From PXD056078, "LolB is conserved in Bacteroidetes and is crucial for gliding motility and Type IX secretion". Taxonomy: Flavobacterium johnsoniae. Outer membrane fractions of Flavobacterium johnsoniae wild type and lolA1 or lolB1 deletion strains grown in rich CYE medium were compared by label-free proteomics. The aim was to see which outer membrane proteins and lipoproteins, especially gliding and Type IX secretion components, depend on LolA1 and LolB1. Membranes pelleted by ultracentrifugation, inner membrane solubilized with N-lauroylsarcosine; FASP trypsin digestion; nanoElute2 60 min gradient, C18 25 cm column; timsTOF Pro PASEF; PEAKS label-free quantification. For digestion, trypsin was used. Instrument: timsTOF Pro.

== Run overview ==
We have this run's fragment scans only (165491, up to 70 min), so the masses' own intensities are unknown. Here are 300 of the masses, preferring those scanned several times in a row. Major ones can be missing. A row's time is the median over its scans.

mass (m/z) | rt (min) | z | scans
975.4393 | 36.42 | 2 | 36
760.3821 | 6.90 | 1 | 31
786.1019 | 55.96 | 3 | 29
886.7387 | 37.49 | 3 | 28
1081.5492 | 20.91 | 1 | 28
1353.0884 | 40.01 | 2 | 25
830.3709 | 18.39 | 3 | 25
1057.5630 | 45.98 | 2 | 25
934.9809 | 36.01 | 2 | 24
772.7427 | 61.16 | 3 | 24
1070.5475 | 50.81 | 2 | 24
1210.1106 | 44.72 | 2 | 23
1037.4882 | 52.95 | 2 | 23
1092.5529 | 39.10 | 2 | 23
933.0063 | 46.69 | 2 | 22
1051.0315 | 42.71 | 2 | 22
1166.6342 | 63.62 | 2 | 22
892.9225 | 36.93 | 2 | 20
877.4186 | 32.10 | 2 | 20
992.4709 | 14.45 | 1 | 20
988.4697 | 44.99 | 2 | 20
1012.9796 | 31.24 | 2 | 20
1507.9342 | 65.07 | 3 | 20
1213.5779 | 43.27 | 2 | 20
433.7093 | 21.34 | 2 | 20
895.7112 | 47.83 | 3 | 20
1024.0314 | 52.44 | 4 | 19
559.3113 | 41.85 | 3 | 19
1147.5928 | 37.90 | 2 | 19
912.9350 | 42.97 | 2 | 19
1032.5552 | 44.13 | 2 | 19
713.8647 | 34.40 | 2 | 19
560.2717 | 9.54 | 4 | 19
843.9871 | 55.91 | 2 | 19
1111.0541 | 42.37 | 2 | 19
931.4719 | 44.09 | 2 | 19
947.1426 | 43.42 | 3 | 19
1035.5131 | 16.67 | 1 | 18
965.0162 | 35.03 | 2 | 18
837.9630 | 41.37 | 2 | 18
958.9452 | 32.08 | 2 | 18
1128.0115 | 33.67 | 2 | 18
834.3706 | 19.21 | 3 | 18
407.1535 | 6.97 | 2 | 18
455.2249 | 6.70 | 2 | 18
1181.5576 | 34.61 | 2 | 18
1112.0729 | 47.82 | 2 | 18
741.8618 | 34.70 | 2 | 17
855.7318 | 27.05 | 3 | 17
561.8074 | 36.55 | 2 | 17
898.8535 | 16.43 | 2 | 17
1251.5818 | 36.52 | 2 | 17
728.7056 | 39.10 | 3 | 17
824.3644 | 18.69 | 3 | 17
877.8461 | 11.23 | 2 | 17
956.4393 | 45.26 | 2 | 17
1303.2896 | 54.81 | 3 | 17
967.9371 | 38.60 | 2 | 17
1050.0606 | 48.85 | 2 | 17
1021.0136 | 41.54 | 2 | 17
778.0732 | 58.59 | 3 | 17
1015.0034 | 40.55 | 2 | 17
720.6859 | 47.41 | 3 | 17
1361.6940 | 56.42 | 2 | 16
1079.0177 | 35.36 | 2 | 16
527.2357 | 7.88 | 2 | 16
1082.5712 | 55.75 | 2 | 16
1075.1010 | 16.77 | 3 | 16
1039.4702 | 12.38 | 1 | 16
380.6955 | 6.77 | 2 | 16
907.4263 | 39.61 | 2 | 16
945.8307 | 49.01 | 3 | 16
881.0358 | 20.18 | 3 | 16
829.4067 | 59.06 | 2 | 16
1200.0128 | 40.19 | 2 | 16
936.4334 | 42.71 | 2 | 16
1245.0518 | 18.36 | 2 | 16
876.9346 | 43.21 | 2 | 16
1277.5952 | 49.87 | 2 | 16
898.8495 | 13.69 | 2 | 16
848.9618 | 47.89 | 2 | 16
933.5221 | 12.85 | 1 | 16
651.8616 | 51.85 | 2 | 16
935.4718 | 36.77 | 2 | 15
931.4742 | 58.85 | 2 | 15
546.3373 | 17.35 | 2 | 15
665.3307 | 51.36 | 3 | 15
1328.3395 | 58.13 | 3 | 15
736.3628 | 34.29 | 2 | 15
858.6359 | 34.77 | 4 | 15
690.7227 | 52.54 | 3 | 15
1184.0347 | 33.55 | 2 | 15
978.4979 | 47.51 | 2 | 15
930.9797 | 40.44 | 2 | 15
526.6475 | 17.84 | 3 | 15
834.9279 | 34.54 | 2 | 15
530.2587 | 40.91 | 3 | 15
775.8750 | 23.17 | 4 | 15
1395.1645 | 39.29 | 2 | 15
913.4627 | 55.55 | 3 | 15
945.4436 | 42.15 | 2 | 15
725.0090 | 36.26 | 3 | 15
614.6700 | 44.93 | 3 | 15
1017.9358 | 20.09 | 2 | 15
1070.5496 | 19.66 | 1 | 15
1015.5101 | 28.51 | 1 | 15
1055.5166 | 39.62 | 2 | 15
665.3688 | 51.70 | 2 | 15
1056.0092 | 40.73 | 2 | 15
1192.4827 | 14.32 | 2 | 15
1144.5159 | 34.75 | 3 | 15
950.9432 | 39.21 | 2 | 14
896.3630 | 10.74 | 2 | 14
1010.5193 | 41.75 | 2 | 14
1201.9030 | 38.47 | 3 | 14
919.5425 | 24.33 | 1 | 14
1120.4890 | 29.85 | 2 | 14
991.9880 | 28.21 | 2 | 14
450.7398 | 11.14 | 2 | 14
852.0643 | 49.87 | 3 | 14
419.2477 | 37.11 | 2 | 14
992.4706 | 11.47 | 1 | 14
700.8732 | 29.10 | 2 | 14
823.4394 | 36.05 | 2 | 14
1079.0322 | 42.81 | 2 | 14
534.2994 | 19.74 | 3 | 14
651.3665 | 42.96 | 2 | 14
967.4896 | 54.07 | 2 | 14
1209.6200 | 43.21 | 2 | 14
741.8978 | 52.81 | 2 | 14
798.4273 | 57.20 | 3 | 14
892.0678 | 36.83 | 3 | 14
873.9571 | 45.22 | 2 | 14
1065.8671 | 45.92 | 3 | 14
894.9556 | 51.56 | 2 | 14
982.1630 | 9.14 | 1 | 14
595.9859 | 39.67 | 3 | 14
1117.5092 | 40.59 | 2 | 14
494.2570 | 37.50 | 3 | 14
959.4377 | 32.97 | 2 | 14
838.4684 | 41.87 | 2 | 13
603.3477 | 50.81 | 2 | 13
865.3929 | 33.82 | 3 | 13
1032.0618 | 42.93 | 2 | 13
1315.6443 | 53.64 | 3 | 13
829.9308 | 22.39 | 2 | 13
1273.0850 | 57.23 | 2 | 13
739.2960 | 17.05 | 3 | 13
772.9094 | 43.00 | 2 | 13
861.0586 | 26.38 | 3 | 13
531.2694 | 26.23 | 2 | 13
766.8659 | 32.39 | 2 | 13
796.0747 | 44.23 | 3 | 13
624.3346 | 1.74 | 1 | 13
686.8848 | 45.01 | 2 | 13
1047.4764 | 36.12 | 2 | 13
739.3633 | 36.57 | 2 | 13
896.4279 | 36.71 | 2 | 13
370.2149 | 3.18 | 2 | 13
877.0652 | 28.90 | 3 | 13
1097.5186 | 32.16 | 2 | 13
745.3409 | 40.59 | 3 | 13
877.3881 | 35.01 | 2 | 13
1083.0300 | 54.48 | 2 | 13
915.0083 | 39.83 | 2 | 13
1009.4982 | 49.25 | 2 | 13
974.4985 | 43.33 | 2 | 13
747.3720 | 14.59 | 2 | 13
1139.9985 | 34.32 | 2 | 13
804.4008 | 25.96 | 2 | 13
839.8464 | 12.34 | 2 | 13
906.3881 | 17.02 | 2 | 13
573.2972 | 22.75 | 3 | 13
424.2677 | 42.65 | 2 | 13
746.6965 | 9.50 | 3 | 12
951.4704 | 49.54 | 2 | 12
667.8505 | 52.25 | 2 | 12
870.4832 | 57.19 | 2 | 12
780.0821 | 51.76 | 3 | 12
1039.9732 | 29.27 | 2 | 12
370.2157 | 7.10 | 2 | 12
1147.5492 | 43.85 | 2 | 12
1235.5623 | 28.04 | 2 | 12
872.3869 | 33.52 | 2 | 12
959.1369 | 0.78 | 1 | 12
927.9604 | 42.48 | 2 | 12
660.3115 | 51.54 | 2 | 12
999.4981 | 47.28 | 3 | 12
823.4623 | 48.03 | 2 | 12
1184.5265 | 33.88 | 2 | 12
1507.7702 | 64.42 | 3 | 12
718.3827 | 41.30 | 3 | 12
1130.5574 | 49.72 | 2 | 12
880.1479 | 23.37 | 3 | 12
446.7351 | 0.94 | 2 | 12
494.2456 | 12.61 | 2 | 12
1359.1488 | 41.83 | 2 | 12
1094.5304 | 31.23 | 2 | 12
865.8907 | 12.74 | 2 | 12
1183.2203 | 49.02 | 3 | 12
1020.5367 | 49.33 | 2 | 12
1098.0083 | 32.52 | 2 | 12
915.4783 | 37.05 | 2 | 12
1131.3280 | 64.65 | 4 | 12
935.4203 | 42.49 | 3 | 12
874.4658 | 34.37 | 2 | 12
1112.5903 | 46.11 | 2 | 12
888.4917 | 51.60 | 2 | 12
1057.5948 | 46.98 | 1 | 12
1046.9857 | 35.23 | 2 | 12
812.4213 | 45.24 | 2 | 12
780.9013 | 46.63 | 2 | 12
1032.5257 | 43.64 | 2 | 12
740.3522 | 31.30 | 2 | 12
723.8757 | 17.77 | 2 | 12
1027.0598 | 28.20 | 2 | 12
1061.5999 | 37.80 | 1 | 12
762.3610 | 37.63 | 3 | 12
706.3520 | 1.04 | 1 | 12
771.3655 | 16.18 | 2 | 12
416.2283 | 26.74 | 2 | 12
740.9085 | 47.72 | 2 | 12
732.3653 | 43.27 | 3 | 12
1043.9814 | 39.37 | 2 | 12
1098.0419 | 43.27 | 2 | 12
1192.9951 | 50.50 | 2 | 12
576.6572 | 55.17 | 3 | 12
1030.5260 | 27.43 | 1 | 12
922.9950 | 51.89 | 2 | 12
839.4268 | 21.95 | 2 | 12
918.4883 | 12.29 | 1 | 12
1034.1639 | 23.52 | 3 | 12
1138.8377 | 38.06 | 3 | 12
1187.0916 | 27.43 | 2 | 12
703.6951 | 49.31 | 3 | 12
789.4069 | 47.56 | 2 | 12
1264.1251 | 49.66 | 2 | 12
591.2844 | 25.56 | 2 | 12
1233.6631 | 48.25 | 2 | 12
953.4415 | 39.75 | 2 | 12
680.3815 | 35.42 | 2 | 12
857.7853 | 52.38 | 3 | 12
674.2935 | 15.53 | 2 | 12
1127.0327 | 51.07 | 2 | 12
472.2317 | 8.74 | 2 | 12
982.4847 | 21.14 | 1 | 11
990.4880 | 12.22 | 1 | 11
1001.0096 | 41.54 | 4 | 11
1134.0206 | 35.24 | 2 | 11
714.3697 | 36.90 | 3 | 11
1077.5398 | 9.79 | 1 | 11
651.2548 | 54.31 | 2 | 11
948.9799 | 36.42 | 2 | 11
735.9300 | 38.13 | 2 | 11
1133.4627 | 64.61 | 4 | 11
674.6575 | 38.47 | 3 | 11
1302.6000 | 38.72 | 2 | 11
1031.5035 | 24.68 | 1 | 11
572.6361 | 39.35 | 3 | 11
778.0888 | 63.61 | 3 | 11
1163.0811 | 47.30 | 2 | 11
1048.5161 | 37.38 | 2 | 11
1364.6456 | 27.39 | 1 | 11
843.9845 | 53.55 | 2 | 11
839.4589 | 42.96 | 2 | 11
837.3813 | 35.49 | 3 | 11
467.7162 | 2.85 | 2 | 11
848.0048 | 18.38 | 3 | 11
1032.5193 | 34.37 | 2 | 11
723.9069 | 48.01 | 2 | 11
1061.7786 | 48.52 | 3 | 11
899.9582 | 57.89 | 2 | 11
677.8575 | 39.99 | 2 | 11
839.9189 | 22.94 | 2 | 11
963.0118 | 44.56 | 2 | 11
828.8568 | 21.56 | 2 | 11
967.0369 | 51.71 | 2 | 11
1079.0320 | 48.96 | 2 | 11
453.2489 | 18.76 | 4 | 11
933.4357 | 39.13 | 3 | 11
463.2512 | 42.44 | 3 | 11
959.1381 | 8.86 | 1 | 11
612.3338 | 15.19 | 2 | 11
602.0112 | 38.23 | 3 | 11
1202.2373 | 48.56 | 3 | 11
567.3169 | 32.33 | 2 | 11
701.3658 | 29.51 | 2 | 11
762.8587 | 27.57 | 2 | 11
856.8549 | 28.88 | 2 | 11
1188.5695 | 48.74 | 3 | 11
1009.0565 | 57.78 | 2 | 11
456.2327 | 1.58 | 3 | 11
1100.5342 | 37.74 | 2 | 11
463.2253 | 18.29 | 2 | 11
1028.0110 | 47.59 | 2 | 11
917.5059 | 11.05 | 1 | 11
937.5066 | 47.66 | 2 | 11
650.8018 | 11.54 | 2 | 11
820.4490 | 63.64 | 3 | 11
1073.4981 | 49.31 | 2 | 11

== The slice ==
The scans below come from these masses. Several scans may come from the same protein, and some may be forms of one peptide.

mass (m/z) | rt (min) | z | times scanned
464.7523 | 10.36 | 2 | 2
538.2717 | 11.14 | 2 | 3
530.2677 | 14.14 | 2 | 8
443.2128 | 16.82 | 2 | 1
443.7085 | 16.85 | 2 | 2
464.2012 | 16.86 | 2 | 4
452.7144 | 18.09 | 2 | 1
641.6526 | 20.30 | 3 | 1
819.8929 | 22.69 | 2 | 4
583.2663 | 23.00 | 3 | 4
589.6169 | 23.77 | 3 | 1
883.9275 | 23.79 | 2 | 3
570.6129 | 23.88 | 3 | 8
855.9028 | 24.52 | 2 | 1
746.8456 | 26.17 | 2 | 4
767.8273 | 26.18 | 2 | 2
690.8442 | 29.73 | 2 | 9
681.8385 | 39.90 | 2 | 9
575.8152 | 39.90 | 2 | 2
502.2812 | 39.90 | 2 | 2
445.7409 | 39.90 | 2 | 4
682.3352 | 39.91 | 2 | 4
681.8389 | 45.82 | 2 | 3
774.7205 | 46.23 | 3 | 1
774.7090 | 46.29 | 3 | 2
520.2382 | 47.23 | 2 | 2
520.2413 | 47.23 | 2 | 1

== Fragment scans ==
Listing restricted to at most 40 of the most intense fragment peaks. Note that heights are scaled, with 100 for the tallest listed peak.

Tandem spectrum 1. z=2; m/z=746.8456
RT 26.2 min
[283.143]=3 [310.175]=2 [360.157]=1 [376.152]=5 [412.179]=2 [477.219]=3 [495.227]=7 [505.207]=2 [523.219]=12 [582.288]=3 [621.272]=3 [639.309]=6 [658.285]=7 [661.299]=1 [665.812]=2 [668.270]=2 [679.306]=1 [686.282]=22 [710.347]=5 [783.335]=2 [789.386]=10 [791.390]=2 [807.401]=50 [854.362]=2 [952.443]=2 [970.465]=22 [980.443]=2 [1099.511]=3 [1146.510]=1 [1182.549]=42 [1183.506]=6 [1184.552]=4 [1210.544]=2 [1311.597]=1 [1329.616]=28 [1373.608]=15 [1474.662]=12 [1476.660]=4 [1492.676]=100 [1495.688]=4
Fragment matches: y2+ +YK (310.175), y5+ +SGQ (582.288), y6+ +G (639.309), y7+ +A (710.347), y8+ +P (807.401), y9+ +Y (970.465), y10+ +E (1099.511), y11+ +T[Dehydrated] (1182.549), y12+ +F (1329.616), b4+ (523.219), b5+ +Y (686.282), b6+ +P (783.335), b11+ (1183.506), y8-H2O+ (789.386), y9-NH3++ (477.219), y12-H2O+ (1311.597), b4-H2O+ (505.207), b5-H2O+ (668.270), a2+ (283.143), a4+ (495.227), a5+ (658.285), p+ (1492.676), internal FT[Dehydrated]E (360.157), internal T[Dehydrated]EY (376.152)
Proposed sequence: YFT[Dehydrated]EYPAGSGQYK
Confidence: 80%
Other possibilities: YFTE[Dehydrated]YPAGSGQYK (confidence 10%)
The site of the modification is ambiguous.

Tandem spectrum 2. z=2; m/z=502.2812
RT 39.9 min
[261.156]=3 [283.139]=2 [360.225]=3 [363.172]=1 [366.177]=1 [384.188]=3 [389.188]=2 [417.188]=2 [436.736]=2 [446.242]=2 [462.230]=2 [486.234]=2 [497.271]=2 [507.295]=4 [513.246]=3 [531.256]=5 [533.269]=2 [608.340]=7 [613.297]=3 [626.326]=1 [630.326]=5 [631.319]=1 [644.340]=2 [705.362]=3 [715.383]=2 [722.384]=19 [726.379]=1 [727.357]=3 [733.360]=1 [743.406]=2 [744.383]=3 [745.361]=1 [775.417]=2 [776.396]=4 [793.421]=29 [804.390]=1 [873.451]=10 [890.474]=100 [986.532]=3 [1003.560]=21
Fragment matches: y2+ +NK (261.156), y3+ +V (360.225), y4+ +F (507.295), y5+ +T (608.340), y6+ +N (722.384), y7+ +A (793.421), y8+ +P (890.474), b5+ (497.271), b6+ +F (644.340), b7+ +V (743.406), y6-NH3+ (705.362), y7-H2O+ (775.417), y7-NH3+ (776.396), y8-NH3+ (873.451), y8-H2O++ (436.736), b6-H2O+ (626.326), b7-NH3+ (726.379), p+ (1003.560), internal PAN (283.139), internal PANT (384.188), internal PANTF (531.256), internal PANTFV (630.326)
Proposed sequence: LPANTFVNK
Confidence: 99%
Other possibilities: n/a

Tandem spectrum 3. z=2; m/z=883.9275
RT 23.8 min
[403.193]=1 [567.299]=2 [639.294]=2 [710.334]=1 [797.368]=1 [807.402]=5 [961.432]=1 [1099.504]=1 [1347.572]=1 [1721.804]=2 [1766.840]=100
Fragment matches: y7+ (710.334), y8+ +P (807.402), y10+ +EY (1099.504), b4+ (567.299), b6+ +TE (797.368), b3-NH3+ (403.193), p+ (1766.840)
Proposed sequence: AK[Carbamidomethyl]YFTEYPAGSGQYK
Confidence: 35%
Other possibilities: [Carbamidomethyl]-AKYFTEYPAGSGQYK (confidence 5%); none of these (confidence 60%)
The site of the modification is ambiguous.

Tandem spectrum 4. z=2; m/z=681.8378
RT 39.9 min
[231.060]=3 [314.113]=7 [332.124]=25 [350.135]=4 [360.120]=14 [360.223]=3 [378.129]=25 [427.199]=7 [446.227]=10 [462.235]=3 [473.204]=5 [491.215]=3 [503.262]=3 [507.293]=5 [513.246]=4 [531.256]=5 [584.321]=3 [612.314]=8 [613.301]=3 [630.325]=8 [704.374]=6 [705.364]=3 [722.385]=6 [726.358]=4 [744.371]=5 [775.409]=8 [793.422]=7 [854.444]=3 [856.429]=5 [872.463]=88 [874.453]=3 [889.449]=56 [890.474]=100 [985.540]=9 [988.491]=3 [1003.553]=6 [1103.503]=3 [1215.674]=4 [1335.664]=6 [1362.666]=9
Fragment matches: -
Proposed sequence: no peptide assigned

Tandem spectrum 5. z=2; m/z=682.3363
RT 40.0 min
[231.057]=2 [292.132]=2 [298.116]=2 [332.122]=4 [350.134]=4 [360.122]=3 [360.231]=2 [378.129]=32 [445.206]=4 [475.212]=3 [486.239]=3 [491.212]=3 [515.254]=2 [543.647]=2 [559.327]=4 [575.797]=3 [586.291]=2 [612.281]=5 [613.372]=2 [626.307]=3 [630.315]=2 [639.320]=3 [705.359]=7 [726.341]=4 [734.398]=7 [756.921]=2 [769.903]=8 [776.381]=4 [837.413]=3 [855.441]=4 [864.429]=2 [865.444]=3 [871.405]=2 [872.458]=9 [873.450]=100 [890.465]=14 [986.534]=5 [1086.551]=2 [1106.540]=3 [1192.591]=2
Fragment matches: y3+ +VNK (360.231), y6+ +N[Ammonia-loss]TF (705.359), y7+ +A (776.381), y8+ +P (873.450), y9+ +L (986.534), b2+ +DD (231.057), b3+ +F (378.129), b4+ +L (491.212), y8-H2O+ (855.441), b3-H2O+ (360.122), a3+ (350.134), internal N[Ammonia-loss]TFV (445.206)
Proposed sequence: DDFLPAN[Ammonia-loss]TFVNK
Confidence: 30%
Other possibilities: DDFLPANTFVN[Ammonia-loss]K (confidence 10%); none of these (confidence 60%)
The site of the modification is ambiguous.

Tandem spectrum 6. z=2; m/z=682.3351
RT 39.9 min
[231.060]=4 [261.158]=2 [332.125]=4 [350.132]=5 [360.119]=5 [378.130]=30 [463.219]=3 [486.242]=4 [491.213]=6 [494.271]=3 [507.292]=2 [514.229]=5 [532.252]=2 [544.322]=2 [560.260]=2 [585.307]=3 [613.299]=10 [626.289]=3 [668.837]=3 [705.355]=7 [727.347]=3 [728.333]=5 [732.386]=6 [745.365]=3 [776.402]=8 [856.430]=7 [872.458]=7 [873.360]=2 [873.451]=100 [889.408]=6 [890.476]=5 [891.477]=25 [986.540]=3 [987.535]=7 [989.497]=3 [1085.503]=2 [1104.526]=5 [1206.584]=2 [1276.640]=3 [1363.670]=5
Fragment matches: y2+ +NK (261.158), y4+ +FV (507.292), y6+ +N[Ammonia-loss]T (705.355), y7+ +A (776.402), y8+ +P (873.451), y9+ +L (986.540), b2+ +DD (231.060), b3+ +F (378.130), b4+ +L (491.213), y8-NH3+ (856.430), b3-H2O+ (360.119), b10-H2O+ (1085.503), a3+ (350.132), a4+ (463.219), internal PAN[Ammonia-loss]TF (514.229), internal PAN[Ammonia-loss]TFV (613.299)
Proposed sequence: DDFLPAN[Ammonia-loss]TFVNK
Confidence: 70%
Other possibilities: none of these (confidence 30%)

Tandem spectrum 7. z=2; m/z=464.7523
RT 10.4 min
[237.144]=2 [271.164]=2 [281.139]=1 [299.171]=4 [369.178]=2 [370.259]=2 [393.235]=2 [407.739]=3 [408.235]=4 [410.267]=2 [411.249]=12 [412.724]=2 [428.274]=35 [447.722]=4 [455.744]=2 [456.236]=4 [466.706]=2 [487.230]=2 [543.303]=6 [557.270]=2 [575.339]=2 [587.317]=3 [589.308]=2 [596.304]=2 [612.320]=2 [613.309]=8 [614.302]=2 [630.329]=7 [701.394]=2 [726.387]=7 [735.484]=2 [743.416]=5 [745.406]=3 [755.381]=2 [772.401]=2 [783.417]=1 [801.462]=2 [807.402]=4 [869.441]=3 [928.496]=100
Fragment matches: y3+ +PRR (428.274), y4+ +D (543.303), y5+ +S (630.329), y6+ +L (743.416), b3+ +NAL (299.171), y3-NH3+ (411.249), y5-H2O+ (612.320), y5-NH3+ (613.309), y6-NH3+ (726.387), b4-NH3+ (369.178), p-H2O++ (455.744), p-NH3++ (456.236), p+ (928.496)
Proposed sequence: NALSDPRR
Confidence: 99%
Other possibilities: n/a

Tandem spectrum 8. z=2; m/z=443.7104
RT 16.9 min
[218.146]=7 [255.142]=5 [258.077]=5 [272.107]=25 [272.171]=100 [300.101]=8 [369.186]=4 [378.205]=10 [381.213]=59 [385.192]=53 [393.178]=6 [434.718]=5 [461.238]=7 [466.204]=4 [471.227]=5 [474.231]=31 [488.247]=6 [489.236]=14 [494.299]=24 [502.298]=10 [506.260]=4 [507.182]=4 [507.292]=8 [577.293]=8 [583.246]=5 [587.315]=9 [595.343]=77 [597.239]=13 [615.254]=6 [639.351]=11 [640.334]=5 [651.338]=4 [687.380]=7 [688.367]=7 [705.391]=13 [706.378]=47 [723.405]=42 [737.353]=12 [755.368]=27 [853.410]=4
Fragment matches: y2+ +PR (272.171), y4+ +SD (474.231), y5+ +L (587.315), y7+ +N[Ammonia-loss]A (755.368), b3+ +MN[Ammonia-loss]A (300.101), y2-NH3+ (255.142), y3-H2O+ (369.186), y7-H2O+ (737.353), b6-H2O+ (597.239), a3+ (272.107)
Proposed sequence: MN[Ammonia-loss]ALSDPR
Confidence: 65%
Other possibilities: none of these (confidence 35%)

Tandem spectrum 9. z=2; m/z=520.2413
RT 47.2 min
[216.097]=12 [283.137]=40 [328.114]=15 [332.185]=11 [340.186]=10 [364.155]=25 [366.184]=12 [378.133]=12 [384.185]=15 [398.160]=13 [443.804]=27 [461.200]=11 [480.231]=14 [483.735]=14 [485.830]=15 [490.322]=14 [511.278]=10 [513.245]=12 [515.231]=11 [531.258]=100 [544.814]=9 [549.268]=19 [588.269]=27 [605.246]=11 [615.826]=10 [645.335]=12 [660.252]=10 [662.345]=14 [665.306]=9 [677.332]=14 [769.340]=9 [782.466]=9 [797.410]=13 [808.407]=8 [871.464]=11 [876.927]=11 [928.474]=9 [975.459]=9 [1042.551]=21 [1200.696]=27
Fragment matches: y5+ (549.268), y6+ +L (662.345), b3+ +DDF (378.133), b5+ +LP (588.269), y3-NH3+ (364.155), y5-H2O+ (531.258), y6-NH3+ (645.335), internal PANT (384.185)
Proposed sequence: DDFLPANTF
Confidence: 50%
Other possibilities: none of these (confidence 50%)

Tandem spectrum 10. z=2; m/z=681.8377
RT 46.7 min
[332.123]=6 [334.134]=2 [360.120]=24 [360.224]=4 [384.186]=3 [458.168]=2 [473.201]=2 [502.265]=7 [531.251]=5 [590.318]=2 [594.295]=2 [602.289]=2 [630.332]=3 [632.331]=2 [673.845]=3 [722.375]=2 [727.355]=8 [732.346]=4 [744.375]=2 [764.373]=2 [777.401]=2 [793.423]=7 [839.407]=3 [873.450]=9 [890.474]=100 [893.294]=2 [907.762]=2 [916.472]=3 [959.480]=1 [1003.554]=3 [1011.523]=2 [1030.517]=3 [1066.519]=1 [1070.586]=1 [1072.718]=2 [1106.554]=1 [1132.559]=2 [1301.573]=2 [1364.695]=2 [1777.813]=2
Fragment matches: y3+ +VNK (360.224), y6+ +NTF (722.375), y7+ +A (793.423), y8+ +P (890.474), y9+ +L (1003.554), b3+ +D[Dehydrated]DF (360.120), b4+ +L (473.201), y5-H2O+ (590.318), y8-NH3+ (873.450), a3+ (332.123), internal PANT (384.186)
Proposed sequence: D[Dehydrated]DFLPANTFVNK
Confidence: 20%
Other possibilities: DD[Dehydrated]FLPANTFVNK (confidence 20%); none of these (confidence 60%)
The site of the modification is ambiguous.

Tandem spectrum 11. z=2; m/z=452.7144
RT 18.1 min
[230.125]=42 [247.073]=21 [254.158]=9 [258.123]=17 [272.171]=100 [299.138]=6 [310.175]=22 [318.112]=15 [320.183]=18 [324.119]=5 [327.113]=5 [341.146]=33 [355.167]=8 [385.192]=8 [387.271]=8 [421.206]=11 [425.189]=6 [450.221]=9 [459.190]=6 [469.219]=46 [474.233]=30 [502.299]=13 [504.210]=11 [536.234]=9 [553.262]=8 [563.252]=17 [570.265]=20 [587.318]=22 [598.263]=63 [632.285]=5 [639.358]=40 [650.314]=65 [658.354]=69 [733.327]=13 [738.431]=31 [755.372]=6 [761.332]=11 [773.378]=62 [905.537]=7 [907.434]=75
Fragment matches: y2+ +PR (272.171), y4+ +SD (474.233), y5+ +L (587.318), y6+ +A (658.354), y7+ +N[Deamidated] (773.378), b2+ +MN[Deamidated] (247.073), b3+ +A (318.112), y7-H2O+ (755.372)
Proposed sequence: MN[Deamidated]ALSDPR
Confidence: 99%
Other possibilities: n/a

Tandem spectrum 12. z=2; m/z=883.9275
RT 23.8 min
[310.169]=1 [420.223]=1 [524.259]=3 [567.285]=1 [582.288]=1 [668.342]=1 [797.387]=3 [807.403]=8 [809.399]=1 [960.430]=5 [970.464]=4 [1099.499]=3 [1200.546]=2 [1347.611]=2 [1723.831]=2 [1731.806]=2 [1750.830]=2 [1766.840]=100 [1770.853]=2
Fragment matches: y5+ (582.288), y8+ +PAG (807.403), y9+ +Y (970.464), y10+ +E (1099.499), y11+ +T (1200.546), y12+ +F (1347.611), b3+ +AK[Carbamidomethyl]Y (420.223), b4+ +F (567.285), b5+ +T (668.342), b6+ +E (797.387), b7+ +Y (960.430), p+ (1766.840)
Proposed sequence: AK[Carbamidomethyl]YFTEYPAGSGQYK
Confidence: 30%
Other possibilities: [Carbamidomethyl]-AKYFTEYPAGSGQYK (confidence 10%); none of these (confidence 60%)
The site of the modification is ambiguous.

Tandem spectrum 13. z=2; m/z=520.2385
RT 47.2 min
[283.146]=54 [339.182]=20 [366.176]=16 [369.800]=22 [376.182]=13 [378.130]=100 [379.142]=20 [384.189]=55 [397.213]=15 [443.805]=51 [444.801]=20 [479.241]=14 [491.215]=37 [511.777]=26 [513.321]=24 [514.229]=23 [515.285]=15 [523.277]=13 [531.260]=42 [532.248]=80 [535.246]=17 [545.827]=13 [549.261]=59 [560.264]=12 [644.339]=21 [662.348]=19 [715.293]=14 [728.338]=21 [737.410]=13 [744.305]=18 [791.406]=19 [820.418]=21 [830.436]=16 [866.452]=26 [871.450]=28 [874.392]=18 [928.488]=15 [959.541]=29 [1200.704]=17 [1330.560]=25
Fragment matches: y5+ (549.261), y6+ +L (662.348), b3+ +DDF (378.130), b4+ +L (491.215), b8+ (874.392), y5-H2O+ (531.260), y5-NH3+ (532.248), y6-H2O+ (644.339), y7-H2O+ (791.406), internal PANT (384.189)
Proposed sequence: DDFLPANTF
Confidence: 50%
Other possibilities: none of these (confidence 50%)

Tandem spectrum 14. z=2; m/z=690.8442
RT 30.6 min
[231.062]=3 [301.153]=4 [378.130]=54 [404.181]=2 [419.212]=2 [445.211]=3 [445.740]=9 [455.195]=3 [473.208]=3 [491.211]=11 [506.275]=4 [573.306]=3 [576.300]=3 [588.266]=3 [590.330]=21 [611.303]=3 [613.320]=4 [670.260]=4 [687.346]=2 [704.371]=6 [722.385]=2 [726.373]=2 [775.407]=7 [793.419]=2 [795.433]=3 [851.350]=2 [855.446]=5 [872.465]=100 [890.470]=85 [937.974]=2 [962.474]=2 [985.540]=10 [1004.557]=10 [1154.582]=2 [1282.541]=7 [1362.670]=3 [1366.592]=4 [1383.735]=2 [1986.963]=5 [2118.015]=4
Against scan 2, the neutral mass is about 377.13 Da heavier. Shared peaks include that scan's y6+, y7+ and y8+.
Fragment matches: y6+ (722.385), y7+ +A (793.419), y8+ +P (890.470), y8++ (445.740), b2+ +DD (231.062), b3+ +F (378.130), b4+ +L (491.211), b5+ +P (588.266), y5-H2O+ (590.330), y6-H2O+ (704.371), y7-H2O+ (775.407), y8-H2O+ (872.465), y9-H2O+ (985.540), b4-H2O+ (473.208)
Proposed sequence: DDFLPANTFVNK
Confidence: 90%
Other possibilities: n/a

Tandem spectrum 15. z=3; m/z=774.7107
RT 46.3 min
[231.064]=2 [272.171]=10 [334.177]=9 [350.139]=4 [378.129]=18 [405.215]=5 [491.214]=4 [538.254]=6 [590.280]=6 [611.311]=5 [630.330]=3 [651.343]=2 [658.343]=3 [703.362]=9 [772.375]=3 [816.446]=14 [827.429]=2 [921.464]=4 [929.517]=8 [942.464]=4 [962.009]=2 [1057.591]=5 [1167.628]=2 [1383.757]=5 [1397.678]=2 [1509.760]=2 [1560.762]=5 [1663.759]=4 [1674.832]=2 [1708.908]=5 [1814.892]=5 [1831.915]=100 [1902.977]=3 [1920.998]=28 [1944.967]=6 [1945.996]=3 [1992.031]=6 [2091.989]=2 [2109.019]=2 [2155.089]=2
Fragment matches: y2+ +PR (272.171), y6+ (658.343), y11++ (651.343), y16+ (1831.915), y17+ +L (1944.967), b2+ +DD (231.064), b3+ +F (378.129), b4+ +L (491.214), y16-NH3+ (1814.892), a3+ (350.139)
Proposed sequence: DDFLPANTFVNK[Carbamidomethyl]MNALSDPR
Confidence: 30%
Other possibilities: DDFLPANTFVNKM[Carbamidomethyl]NALSDPR (confidence 5%); none of these (confidence 65%)
The site of the modification is ambiguous.

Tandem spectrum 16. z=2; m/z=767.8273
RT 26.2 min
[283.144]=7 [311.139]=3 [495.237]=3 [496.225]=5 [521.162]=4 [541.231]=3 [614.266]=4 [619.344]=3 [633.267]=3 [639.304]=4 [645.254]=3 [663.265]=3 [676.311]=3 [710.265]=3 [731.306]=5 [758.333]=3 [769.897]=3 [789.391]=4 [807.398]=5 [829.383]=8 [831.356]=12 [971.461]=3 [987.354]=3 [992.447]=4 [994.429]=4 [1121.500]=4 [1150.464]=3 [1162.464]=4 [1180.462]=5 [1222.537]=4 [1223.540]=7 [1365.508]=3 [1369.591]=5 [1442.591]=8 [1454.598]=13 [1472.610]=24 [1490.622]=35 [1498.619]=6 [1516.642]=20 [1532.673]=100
Fragment matches: -
Proposed sequence: unidentified

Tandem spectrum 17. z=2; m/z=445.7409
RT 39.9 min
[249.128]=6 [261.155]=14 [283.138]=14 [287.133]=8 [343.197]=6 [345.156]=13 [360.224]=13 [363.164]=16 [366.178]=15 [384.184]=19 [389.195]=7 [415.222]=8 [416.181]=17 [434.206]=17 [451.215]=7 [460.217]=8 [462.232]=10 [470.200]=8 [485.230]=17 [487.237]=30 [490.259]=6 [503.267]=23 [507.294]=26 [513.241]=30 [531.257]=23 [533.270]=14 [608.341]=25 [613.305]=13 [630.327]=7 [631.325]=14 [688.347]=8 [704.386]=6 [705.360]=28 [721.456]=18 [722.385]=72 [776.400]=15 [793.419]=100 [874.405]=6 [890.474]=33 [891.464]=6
Relative to scan 2, the neutral mass is about 113.08 Da lighter. Shared peaks include that scan's y2+, y3+, y4+, y5+, y6+ and y7+. Shifted by that mass: that scan's b5+ to 384.184 (b4+ here), b6+ to 531.257 (b5+ here), b7+ to 630.327 (b6+ here).
Fragment matches: y2+ +NK (261.155), y3+ +V (360.224), y4+ +F (507.294), y5+ +T (608.341), y6+ +N (722.385), y7+ +A (793.419), b3+ +PAN (283.138), b4+ +T (384.184), b5+ +F (531.257), b6+ +V (630.327), y3-NH3+ (343.197), y4-NH3+ (490.259), y6-NH3+ (705.360), y7-NH3+ (776.400), b4-H2O+ (366.178), b5-H2O+ (513.241), b6-NH3+ (613.305), p+ (890.474), internal ANT (287.133), internal NTF-H2O (345.156), internal NTF (363.164), internal ANTF (434.206), internal NTFV (462.232)
Proposed sequence: PANTFVNK
Confidence: 99%
Other possibilities: n/a

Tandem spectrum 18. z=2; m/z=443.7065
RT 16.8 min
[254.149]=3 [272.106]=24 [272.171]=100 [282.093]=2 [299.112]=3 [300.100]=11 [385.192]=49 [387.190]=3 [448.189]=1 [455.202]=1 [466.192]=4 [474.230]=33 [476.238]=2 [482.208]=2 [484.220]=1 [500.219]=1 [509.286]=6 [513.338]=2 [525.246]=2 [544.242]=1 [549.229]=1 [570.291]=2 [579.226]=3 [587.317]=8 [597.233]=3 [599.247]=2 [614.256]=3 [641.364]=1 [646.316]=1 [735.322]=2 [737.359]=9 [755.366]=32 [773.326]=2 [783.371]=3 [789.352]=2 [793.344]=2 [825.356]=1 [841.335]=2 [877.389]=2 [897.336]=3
Against scan 11, this peptide measures about 18.02 Da lighter. Shared peaks include that scan's y2+, y4+ and y5+. Moved by the same mass: that scan's b3+ to 300.100, y7+ to 755.366.
Fragment matches: y2+ +PR (272.171), y4+ +SD (474.230), y5+ +L (587.317), y7+ +N[Ammonia-loss]A (755.366), b3+ +MN[Ammonia-loss]A (300.100), b5+ +LS (500.219), y5-NH3+ (570.291), y7-H2O+ (737.359), b3-H2O+ (282.093), b5-H2O+ (482.208), b6-H2O+ (597.233), a3+ (272.106)
Proposed sequence: MN[Ammonia-loss]ALSDPR
Confidence: 75%
Other possibilities: none of these (confidence 25%)

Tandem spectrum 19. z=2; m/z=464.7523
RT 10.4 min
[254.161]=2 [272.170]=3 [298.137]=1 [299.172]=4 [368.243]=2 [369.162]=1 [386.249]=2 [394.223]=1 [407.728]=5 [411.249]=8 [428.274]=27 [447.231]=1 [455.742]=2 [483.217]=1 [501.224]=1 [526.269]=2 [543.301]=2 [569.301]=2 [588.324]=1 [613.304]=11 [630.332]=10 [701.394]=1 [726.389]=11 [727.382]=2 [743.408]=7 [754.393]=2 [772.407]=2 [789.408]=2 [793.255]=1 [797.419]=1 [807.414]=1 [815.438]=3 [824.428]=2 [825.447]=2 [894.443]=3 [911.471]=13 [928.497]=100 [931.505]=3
Same precursor as scan 7 and at about the same time. Recurring here: scan 7's b3+, y3+, y4+, y5+ and y6+.
Fragment matches: y3+ +PRR (428.274), y4+ +D (543.301), y5+ +S (630.332), y6+ +L (743.408), y7++ +A (407.728), b3+ +NAL (299.172), b5+ +SD (501.224), b7+ +PR (754.393), y3-NH3+ (411.249), y4-NH3+ (526.269), y5-NH3+ (613.304), y6-NH3+ (726.389), y7-NH3+ (797.419), b5-H2O+ (483.217), p-H2O++ (455.742), p+ (928.497)
Proposed sequence: NALSDPRR
Confidence: 99%
Other possibilities: n/a

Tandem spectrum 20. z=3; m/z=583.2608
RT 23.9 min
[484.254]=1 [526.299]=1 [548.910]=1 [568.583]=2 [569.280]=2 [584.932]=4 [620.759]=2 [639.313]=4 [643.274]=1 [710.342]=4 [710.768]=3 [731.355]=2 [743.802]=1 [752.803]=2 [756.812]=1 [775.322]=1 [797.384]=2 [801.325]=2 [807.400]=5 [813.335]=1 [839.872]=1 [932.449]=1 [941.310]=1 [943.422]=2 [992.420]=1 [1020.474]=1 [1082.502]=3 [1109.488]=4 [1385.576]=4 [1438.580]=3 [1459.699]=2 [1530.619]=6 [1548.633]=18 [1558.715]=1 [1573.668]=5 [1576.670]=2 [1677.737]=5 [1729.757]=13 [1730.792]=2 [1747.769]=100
Fragment matches: y6+ (639.313), y7+ +A (710.342), y8+ +P (807.400), y12+ (1385.576), y13+ +Y (1548.633), b9+ (1109.488), b13+ (1438.580), b14++ +Y (801.325), y13-H2O+ (1530.619), p+ (1747.769)
Proposed sequence: AKYFTEYPAGSGQYK and a potassium ion in place of a proton (+37.956 Da), position not fixed by the fragments
Confidence: 90%
Other possibilities: n/a

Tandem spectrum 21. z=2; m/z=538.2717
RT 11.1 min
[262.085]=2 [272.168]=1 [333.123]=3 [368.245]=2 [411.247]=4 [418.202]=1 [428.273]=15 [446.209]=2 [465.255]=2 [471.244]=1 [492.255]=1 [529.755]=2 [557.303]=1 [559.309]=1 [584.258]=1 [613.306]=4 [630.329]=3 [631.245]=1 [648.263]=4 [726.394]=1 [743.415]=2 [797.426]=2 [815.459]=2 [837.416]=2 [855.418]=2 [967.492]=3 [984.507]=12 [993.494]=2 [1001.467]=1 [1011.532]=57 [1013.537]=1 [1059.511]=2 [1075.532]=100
Relative to scan 7, this peptide measures about 147.04 Da heavier. The peaks in common include that scan's y3+, y5+ and y6+. Moved by the same mass: that scan's b3+ to 446.209 (b4+ here).
Fragment matches: y3+ +PRR (428.273), y5+ +SD (630.329), y6+ +L (743.415), b2+ +M[Oxidation]N (262.085), b3+ +A (333.123), b4+ +L (446.209), b6+ +SD (648.263), y3-NH3+ (411.247), y5-NH3+ (613.306), y6-NH3+ (726.394), y7-NH3+ (797.426), b6-NH3+ (631.245), b8-CH4SO+ (837.416), p-NH3++ (529.755), p+ (1075.532)
Proposed sequence: M[Oxidation]NALSDPRR
Confidence: 99%
Other possibilities: n/a

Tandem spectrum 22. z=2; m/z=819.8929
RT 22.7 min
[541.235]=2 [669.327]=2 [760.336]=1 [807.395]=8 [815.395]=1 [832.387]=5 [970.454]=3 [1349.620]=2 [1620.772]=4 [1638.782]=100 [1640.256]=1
Fragment matches: y8+ (807.395), y9+ +Y (970.454), b5+ (669.327), b6+ +Y (832.387), p+ (1638.782)
Proposed sequence: KYFTEYPAGSGQYK
Confidence: 60%
Other possibilities: none of these (confidence 40%)

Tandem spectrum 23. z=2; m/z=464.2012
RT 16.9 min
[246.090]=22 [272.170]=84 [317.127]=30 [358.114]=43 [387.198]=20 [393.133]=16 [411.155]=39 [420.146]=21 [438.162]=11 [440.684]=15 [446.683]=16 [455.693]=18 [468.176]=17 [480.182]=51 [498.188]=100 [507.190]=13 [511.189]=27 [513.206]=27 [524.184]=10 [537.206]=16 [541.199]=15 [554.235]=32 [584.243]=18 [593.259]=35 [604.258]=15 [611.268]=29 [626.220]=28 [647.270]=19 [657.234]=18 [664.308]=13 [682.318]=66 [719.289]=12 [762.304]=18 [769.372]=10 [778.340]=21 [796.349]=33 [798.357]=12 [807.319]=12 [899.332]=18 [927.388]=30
Fragment matches: y2+ +PR (272.170), y3+ +D[Cation:Al] (411.155), y4+ +S (498.188), y5+ +L (611.268), y7+ +NA (796.349), b2+ +MN (246.090), b3+ +A (317.127), y4-H2O+ (480.182), y5-H2O+ (593.259), y7-H2O+ (778.340), p+ (927.388)
Proposed sequence: MNALSDPR with an aluminium ion in place of three protons (+23.958 Da) (unlocalised)
Confidence: 90%
Other possibilities: n/a

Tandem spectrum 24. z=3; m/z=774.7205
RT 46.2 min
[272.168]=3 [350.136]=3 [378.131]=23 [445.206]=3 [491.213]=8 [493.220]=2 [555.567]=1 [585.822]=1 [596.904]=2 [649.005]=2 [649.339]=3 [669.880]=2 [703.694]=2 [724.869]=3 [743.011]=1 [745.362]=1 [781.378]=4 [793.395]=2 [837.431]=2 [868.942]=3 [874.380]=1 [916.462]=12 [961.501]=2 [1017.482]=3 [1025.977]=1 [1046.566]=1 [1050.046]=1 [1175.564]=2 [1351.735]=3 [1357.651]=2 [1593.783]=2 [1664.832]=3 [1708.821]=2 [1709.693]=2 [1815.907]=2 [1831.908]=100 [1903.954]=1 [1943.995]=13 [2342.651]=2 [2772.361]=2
Fragment matches: y2+ +PR (272.168), y12++ (724.869), y16+ (1831.908), y16++ (916.462), y17+++ +L (649.005), b3+ +DDF (378.131), b4+ +L (491.213), b8+ (874.380), b18++ (1025.977), b18-NH3++ (1017.482), a3+ (350.136), y17+++ isotope (649.339)
Proposed sequence: DDFLPANTFVNK[Carbamidomethyl]MNALSDPR
Confidence: 30%
Other possibilities: DDFLPANTFVNKM[Carbamidomethyl]NALSDPR (confidence 5%); none of these (confidence 65%)
The site of the modification is ambiguous.

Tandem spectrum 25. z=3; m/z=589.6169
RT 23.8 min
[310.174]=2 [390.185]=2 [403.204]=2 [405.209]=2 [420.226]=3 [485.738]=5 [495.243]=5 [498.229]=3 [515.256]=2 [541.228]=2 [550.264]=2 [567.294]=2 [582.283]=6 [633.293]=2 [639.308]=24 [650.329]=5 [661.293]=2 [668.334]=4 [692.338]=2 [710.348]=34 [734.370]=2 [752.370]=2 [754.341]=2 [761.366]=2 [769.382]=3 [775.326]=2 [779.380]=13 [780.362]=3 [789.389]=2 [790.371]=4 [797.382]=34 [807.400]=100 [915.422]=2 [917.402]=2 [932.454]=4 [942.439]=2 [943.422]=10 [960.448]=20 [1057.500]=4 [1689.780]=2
Compared with scan 20, the neutral mass is about 19.07 Da heavier. The peaks in common include scan 20's y6+, y7+ and y8+.
Fragment matches: y2+ +YK (310.174), y5+ +SGQ (582.283), y6+ +G (639.308), y7+ +A (710.348), y8+ +P (807.400), y9++ +Y (485.738), y10++ +E (550.264), b3+ +AK[Carbamidomethyl]Y (420.226), b4+ +F (567.294), b5+ +T (668.334), b6+ +E (797.382), b7+ +Y (960.448), b8+ +P (1057.500), y7-H2O+ (692.338), y8-H2O+ (789.389), y8-NH3+ (790.371), b3-NH3+ (403.204), b5-H2O+ (650.329), b6-H2O+ (779.380), b6-NH3+ (780.362), b6-H2O++ (390.185), b7-H2O+ (942.439), b7-NH3+ (943.422), a7+ (932.454), internal PAGSGQ (498.229), internal YFTE (541.228)
Proposed sequence: AK[Carbamidomethyl]YFTEYPAGSGQYK
Confidence: 60%
Other possibilities: [Carbamidomethyl]-AKYFTEYPAGSGQYK (confidence 15%); none of these (confidence 25%)
The site of the modification is ambiguous.

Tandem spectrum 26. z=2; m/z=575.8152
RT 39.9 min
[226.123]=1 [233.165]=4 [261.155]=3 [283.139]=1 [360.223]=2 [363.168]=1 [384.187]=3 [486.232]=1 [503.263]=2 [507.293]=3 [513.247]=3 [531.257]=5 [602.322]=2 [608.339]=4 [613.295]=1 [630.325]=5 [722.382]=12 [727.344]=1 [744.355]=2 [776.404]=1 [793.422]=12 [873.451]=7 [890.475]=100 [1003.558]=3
Against scan 2, this peptide measures about 147.07 Da heavier. Shared peaks include scan 2's y3+, y4+, y5+, y6+ and y7+. Shifted by that mass: scan 2's b7+ to 890.475 (b8+ here).
Fragment matches: y3+ +VNK (360.223), y4+ +F (507.293), y5+ +T (608.339), y6+ +N (722.382), y7+ +A (793.422), y9+ +LP (1003.558), b2+ +FL (261.155), b8+ (890.475), b8-NH3+ (873.451), a2+ (233.165), internal PAN (283.139), internal NTF (363.168), internal PANT (384.187), internal PANTF (531.257), internal PANTFV (630.325)
Proposed sequence: FLPANTFVNK
Confidence: 99%
Other possibilities: n/a

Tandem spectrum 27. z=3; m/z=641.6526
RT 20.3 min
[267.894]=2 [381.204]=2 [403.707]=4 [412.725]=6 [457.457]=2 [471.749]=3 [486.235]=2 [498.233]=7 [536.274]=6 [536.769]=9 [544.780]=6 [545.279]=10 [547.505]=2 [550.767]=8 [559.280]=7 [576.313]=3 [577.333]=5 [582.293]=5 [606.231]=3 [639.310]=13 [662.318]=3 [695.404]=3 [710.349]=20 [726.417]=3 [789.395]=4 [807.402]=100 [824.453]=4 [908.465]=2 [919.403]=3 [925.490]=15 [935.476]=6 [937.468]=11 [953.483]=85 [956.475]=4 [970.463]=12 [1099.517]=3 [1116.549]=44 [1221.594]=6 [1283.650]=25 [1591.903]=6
Fragment matches: y5+ (582.293), y6+ +G (639.310), y7+ +A (710.349), y8+ +P (807.402), y9+ +Y (970.463), y10+ +E (1099.517), b6+ (824.453), b6++ (412.725), b7+ +E (953.483), b8+ +Y (1116.549), y8-H2O+ (789.395), b7-H2O+ (935.476), a7+ (925.490), internal PAGSGQ (498.233)
Proposed sequence: RAK[Carbamidomethyl]YFTEYPAGSGQYK
Confidence: 30%
Other possibilities: [Carbamidomethyl]-RAKYFTEYPAGSGQYK (confidence 10%); none of these (confidence 60%)
The site of the modification is ambiguous.

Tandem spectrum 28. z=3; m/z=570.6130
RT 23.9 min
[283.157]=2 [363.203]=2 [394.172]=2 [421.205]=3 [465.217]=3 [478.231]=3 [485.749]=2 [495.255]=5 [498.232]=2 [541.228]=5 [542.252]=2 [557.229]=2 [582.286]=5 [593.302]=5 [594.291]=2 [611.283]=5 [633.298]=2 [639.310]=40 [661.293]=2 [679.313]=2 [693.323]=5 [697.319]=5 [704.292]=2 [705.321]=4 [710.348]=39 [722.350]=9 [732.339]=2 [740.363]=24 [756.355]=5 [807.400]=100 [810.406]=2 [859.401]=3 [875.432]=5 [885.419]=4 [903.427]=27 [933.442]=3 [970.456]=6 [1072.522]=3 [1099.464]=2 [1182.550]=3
Compared with scan 20, the neutral mass is about 37.94 Da lighter. The peaks in common include scan 20's y6+, y7+ and y8+.
Fragment matches: y4+ (495.255), y5+ +S (582.286), y6+ +G (639.310), y7+ +A (710.348), y8+ +P (807.400), y9+ +Y (970.456), b3+ +AKY (363.203), b6+ +FTE (740.363), b7+ +Y (903.427), y3-NH3+ (421.205), y4-NH3+ (478.231), y7-NH3+ (693.323), y11-H2O+ (1182.550), b5-H2O+ (593.302), b5-NH3+ (594.291), b6-H2O+ (722.350), b7-H2O+ (885.419), a7+ (875.432), internal PAGSGQ (498.232), internal YFTE (541.228)
Proposed sequence: AKYFTEYPAGSGQYK
Confidence: 99%
Other possibilities: n/a

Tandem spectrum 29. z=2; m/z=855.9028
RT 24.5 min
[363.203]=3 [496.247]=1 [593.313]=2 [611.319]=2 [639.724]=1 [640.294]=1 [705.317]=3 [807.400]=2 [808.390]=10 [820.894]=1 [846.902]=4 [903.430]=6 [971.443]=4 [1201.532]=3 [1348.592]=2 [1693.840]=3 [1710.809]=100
Relative to scan 28, the neutral mass is about 0.97 Da heavier. The peaks in common include that scan's b3+ and b7+. Shifted by that mass: scan 28's y6+ to 640.294, y8+ to 808.390, y9+ to 971.443.
Fragment matches: y4+ (496.247), y6+ +GS (640.294), y8+ +PA (808.390), y9+ +Y (971.443), y11+ +TE (1201.532), y12+ +F (1348.592), b3+ +AKY (363.203), b5+ +FT (611.319), b7+ +EY (903.430), b5-H2O+ (593.313), p-H2O++ (846.902), p+ (1710.809)
Proposed sequence: AKYFTEYPAGSGQ[Deamidated]YK
Confidence: 95%
Other possibilities: n/a

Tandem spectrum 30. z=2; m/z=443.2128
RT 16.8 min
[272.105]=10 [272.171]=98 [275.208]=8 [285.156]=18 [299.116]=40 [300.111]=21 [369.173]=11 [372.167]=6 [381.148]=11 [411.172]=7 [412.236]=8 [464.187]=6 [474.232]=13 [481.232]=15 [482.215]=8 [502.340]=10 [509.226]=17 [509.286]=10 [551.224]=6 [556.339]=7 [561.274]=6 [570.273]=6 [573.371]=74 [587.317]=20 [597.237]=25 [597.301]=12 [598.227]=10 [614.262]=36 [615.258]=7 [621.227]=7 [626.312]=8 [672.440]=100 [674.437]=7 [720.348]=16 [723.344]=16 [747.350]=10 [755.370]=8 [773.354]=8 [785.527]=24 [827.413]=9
Fragment matches: -
Proposed sequence: no confident match

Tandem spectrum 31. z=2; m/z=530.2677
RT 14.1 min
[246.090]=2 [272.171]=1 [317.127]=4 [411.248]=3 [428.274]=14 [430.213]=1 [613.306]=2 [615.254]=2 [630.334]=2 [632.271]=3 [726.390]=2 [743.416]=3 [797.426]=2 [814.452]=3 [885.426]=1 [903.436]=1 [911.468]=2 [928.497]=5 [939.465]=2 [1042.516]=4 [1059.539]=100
Against scan 21, this peptide measures about 16.01 Da lighter. Recurring here: scan 21's y3+, y5+ and y6+.
Fragment matches: y3+ +PRR (428.274), y5+ +SD (630.334), y6+ +L (743.416), y7+ +A (814.452), y8+ +N (928.497), b2+ +MN (246.090), b3+ +A (317.127), b4+ +L (430.213), b6+ +SD (632.271), b8+ +PR (885.426), y3-NH3+ (411.248), y5-NH3+ (613.306), y6-NH3+ (726.390), y7-NH3+ (797.426), y8-NH3+ (911.468), p+ (1059.539)
Proposed sequence: MNALSDPRR
Confidence: 90%
Other possibilities: n/a

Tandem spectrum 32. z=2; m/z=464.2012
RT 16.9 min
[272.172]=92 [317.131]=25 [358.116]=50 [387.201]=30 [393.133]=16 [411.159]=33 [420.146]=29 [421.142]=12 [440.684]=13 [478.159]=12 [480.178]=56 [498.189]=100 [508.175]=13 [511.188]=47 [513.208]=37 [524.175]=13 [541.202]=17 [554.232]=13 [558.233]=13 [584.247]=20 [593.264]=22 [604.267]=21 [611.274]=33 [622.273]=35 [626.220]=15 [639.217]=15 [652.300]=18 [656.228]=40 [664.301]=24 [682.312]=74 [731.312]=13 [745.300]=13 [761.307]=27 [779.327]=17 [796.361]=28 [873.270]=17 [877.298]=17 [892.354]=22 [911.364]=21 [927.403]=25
The same precursor as scan 23 and at about the same time. Shared peaks include that scan's b3+, y2+, y3+, y4+, y5+ and y7+.
Fragment matches: y2+ +PR (272.172), y3+ +D[Cation:Al] (411.159), y4+ +S (498.189), y5+ +L (611.274), y6+ +A (682.312), y7+ +N (796.361), b3+ +MNA (317.131), b6+ +LSD[Cation:Al] (656.228), y4-H2O+ (480.178), y5-H2O+ (593.264), y6-H2O+ (664.301), y7-NH3+ (779.327)
Proposed sequence: MNALSDPR plus an aluminium ion in place of three protons (+23.958 Da), site not determined
Confidence: 90%
Other possibilities: n/a

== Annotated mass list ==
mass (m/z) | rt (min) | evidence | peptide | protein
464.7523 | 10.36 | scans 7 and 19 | NALSDPRR | RagB/SusD domain protein (A5FMX2)
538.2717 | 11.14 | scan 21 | M[Oxidation]NALSDPRR | RagB/SusD domain protein (A5FMX2)
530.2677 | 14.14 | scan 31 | MNALSDPRR | RagB/SusD domain protein (A5FMX2)
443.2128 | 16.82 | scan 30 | unassigned | -
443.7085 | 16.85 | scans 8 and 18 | MN[Ammonia-loss]ALSDPR (uncertain) | RagB/SusD domain protein (A5FMX2), if the peptide is right
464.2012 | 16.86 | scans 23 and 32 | MNALSDPR and an aluminium ion in place of three protons (+23.958 Da), position not fixed by the fragments | RagB/SusD domain protein (A5FMX2)
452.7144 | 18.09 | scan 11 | MN[Deamidated]ALSDPR | RagB/SusD domain protein (A5FMX2)
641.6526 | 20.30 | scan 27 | RAK[Carbamidomethyl]YFTEYPAGSGQYK (only a guess) | RagB/SusD domain protein (A5FMX2), if the peptide is right
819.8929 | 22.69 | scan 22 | KYFTEYPAGSGQYK (uncertain) | RagB/SusD domain protein (A5FMX2), if the peptide is right
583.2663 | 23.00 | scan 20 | AKYFTEYPAGSGQYK + a potassium ion in place of a proton (+37.956 Da) (site open) | RagB/SusD domain protein (A5FMX2)
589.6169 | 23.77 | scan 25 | AK[Carbamidomethyl]YFTEYPAGSGQYK (uncertain) | RagB/SusD domain protein (A5FMX2), if the peptide is right
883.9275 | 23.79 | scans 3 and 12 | AK[Carbamidomethyl]YFTEYPAGSGQYK (only a guess) | RagB/SusD domain protein (A5FMX2), if the peptide is right
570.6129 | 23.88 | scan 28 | AKYFTEYPAGSGQYK | RagB/SusD domain protein (A5FMX2)
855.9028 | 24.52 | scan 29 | AKYFTEYPAGSGQ[Deamidated]YK | RagB/SusD domain protein (A5FMX2)
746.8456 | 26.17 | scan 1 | YFT[Dehydrated]EYPAGSGQYK (site uncertain) | RagB/SusD domain protein (A5FMX2)
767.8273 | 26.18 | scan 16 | unassigned | -
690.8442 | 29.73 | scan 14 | DDFLPANTFVNK | RagB/SusD domain protein (A5FMX2)
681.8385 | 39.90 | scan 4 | unassigned | -
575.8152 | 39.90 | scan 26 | FLPANTFVNK | RagB/SusD domain protein (A5FMX2)
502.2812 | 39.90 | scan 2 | LPANTFVNK | RagB/SusD domain protein (A5FMX2)
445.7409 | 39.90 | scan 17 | PANTFVNK | RagB/SusD domain protein (A5FMX2)
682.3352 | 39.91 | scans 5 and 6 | DDFLPAN[Ammonia-loss]TFVNK (uncertain) | RagB/SusD domain protein (A5FMX2), if the peptide is right
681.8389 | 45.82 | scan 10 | D[Dehydrated]DFLPANTFVNK (only a guess) | RagB/SusD domain protein (A5FMX2), if the peptide is right
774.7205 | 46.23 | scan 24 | DDFLPANTFVNK[Carbamidomethyl]MNALSDPR (only a guess) | RagB/SusD domain protein (A5FMX2), if the peptide is right
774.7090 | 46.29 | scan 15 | DDFLPANTFVNK[Carbamidomethyl]MNALSDPR (only a guess) | RagB/SusD domain protein (A5FMX2), if the peptide is right
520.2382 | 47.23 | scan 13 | DDFLPANTF (uncertain) | RagB/SusD domain protein (A5FMX2), if the peptide is right
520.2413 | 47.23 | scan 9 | DDFLPANTF (uncertain) | RagB/SusD domain protein (A5FMX2), if the peptide is right

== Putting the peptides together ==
- Scans 1, 2, 7, 11, 14, 17, 19, 20, 21, 23, 26, 28, 29, 31 and 32: 9 peptides of RagB/SusD domain protein (Fjoh_0404, A5FMX2). These scans cover residues 277-312 of its 488 residues. Scans 3, 5, 6, 8, 9, 10, 12, 13, 15, 18, 22, 24, 25 and 27 may belong here too.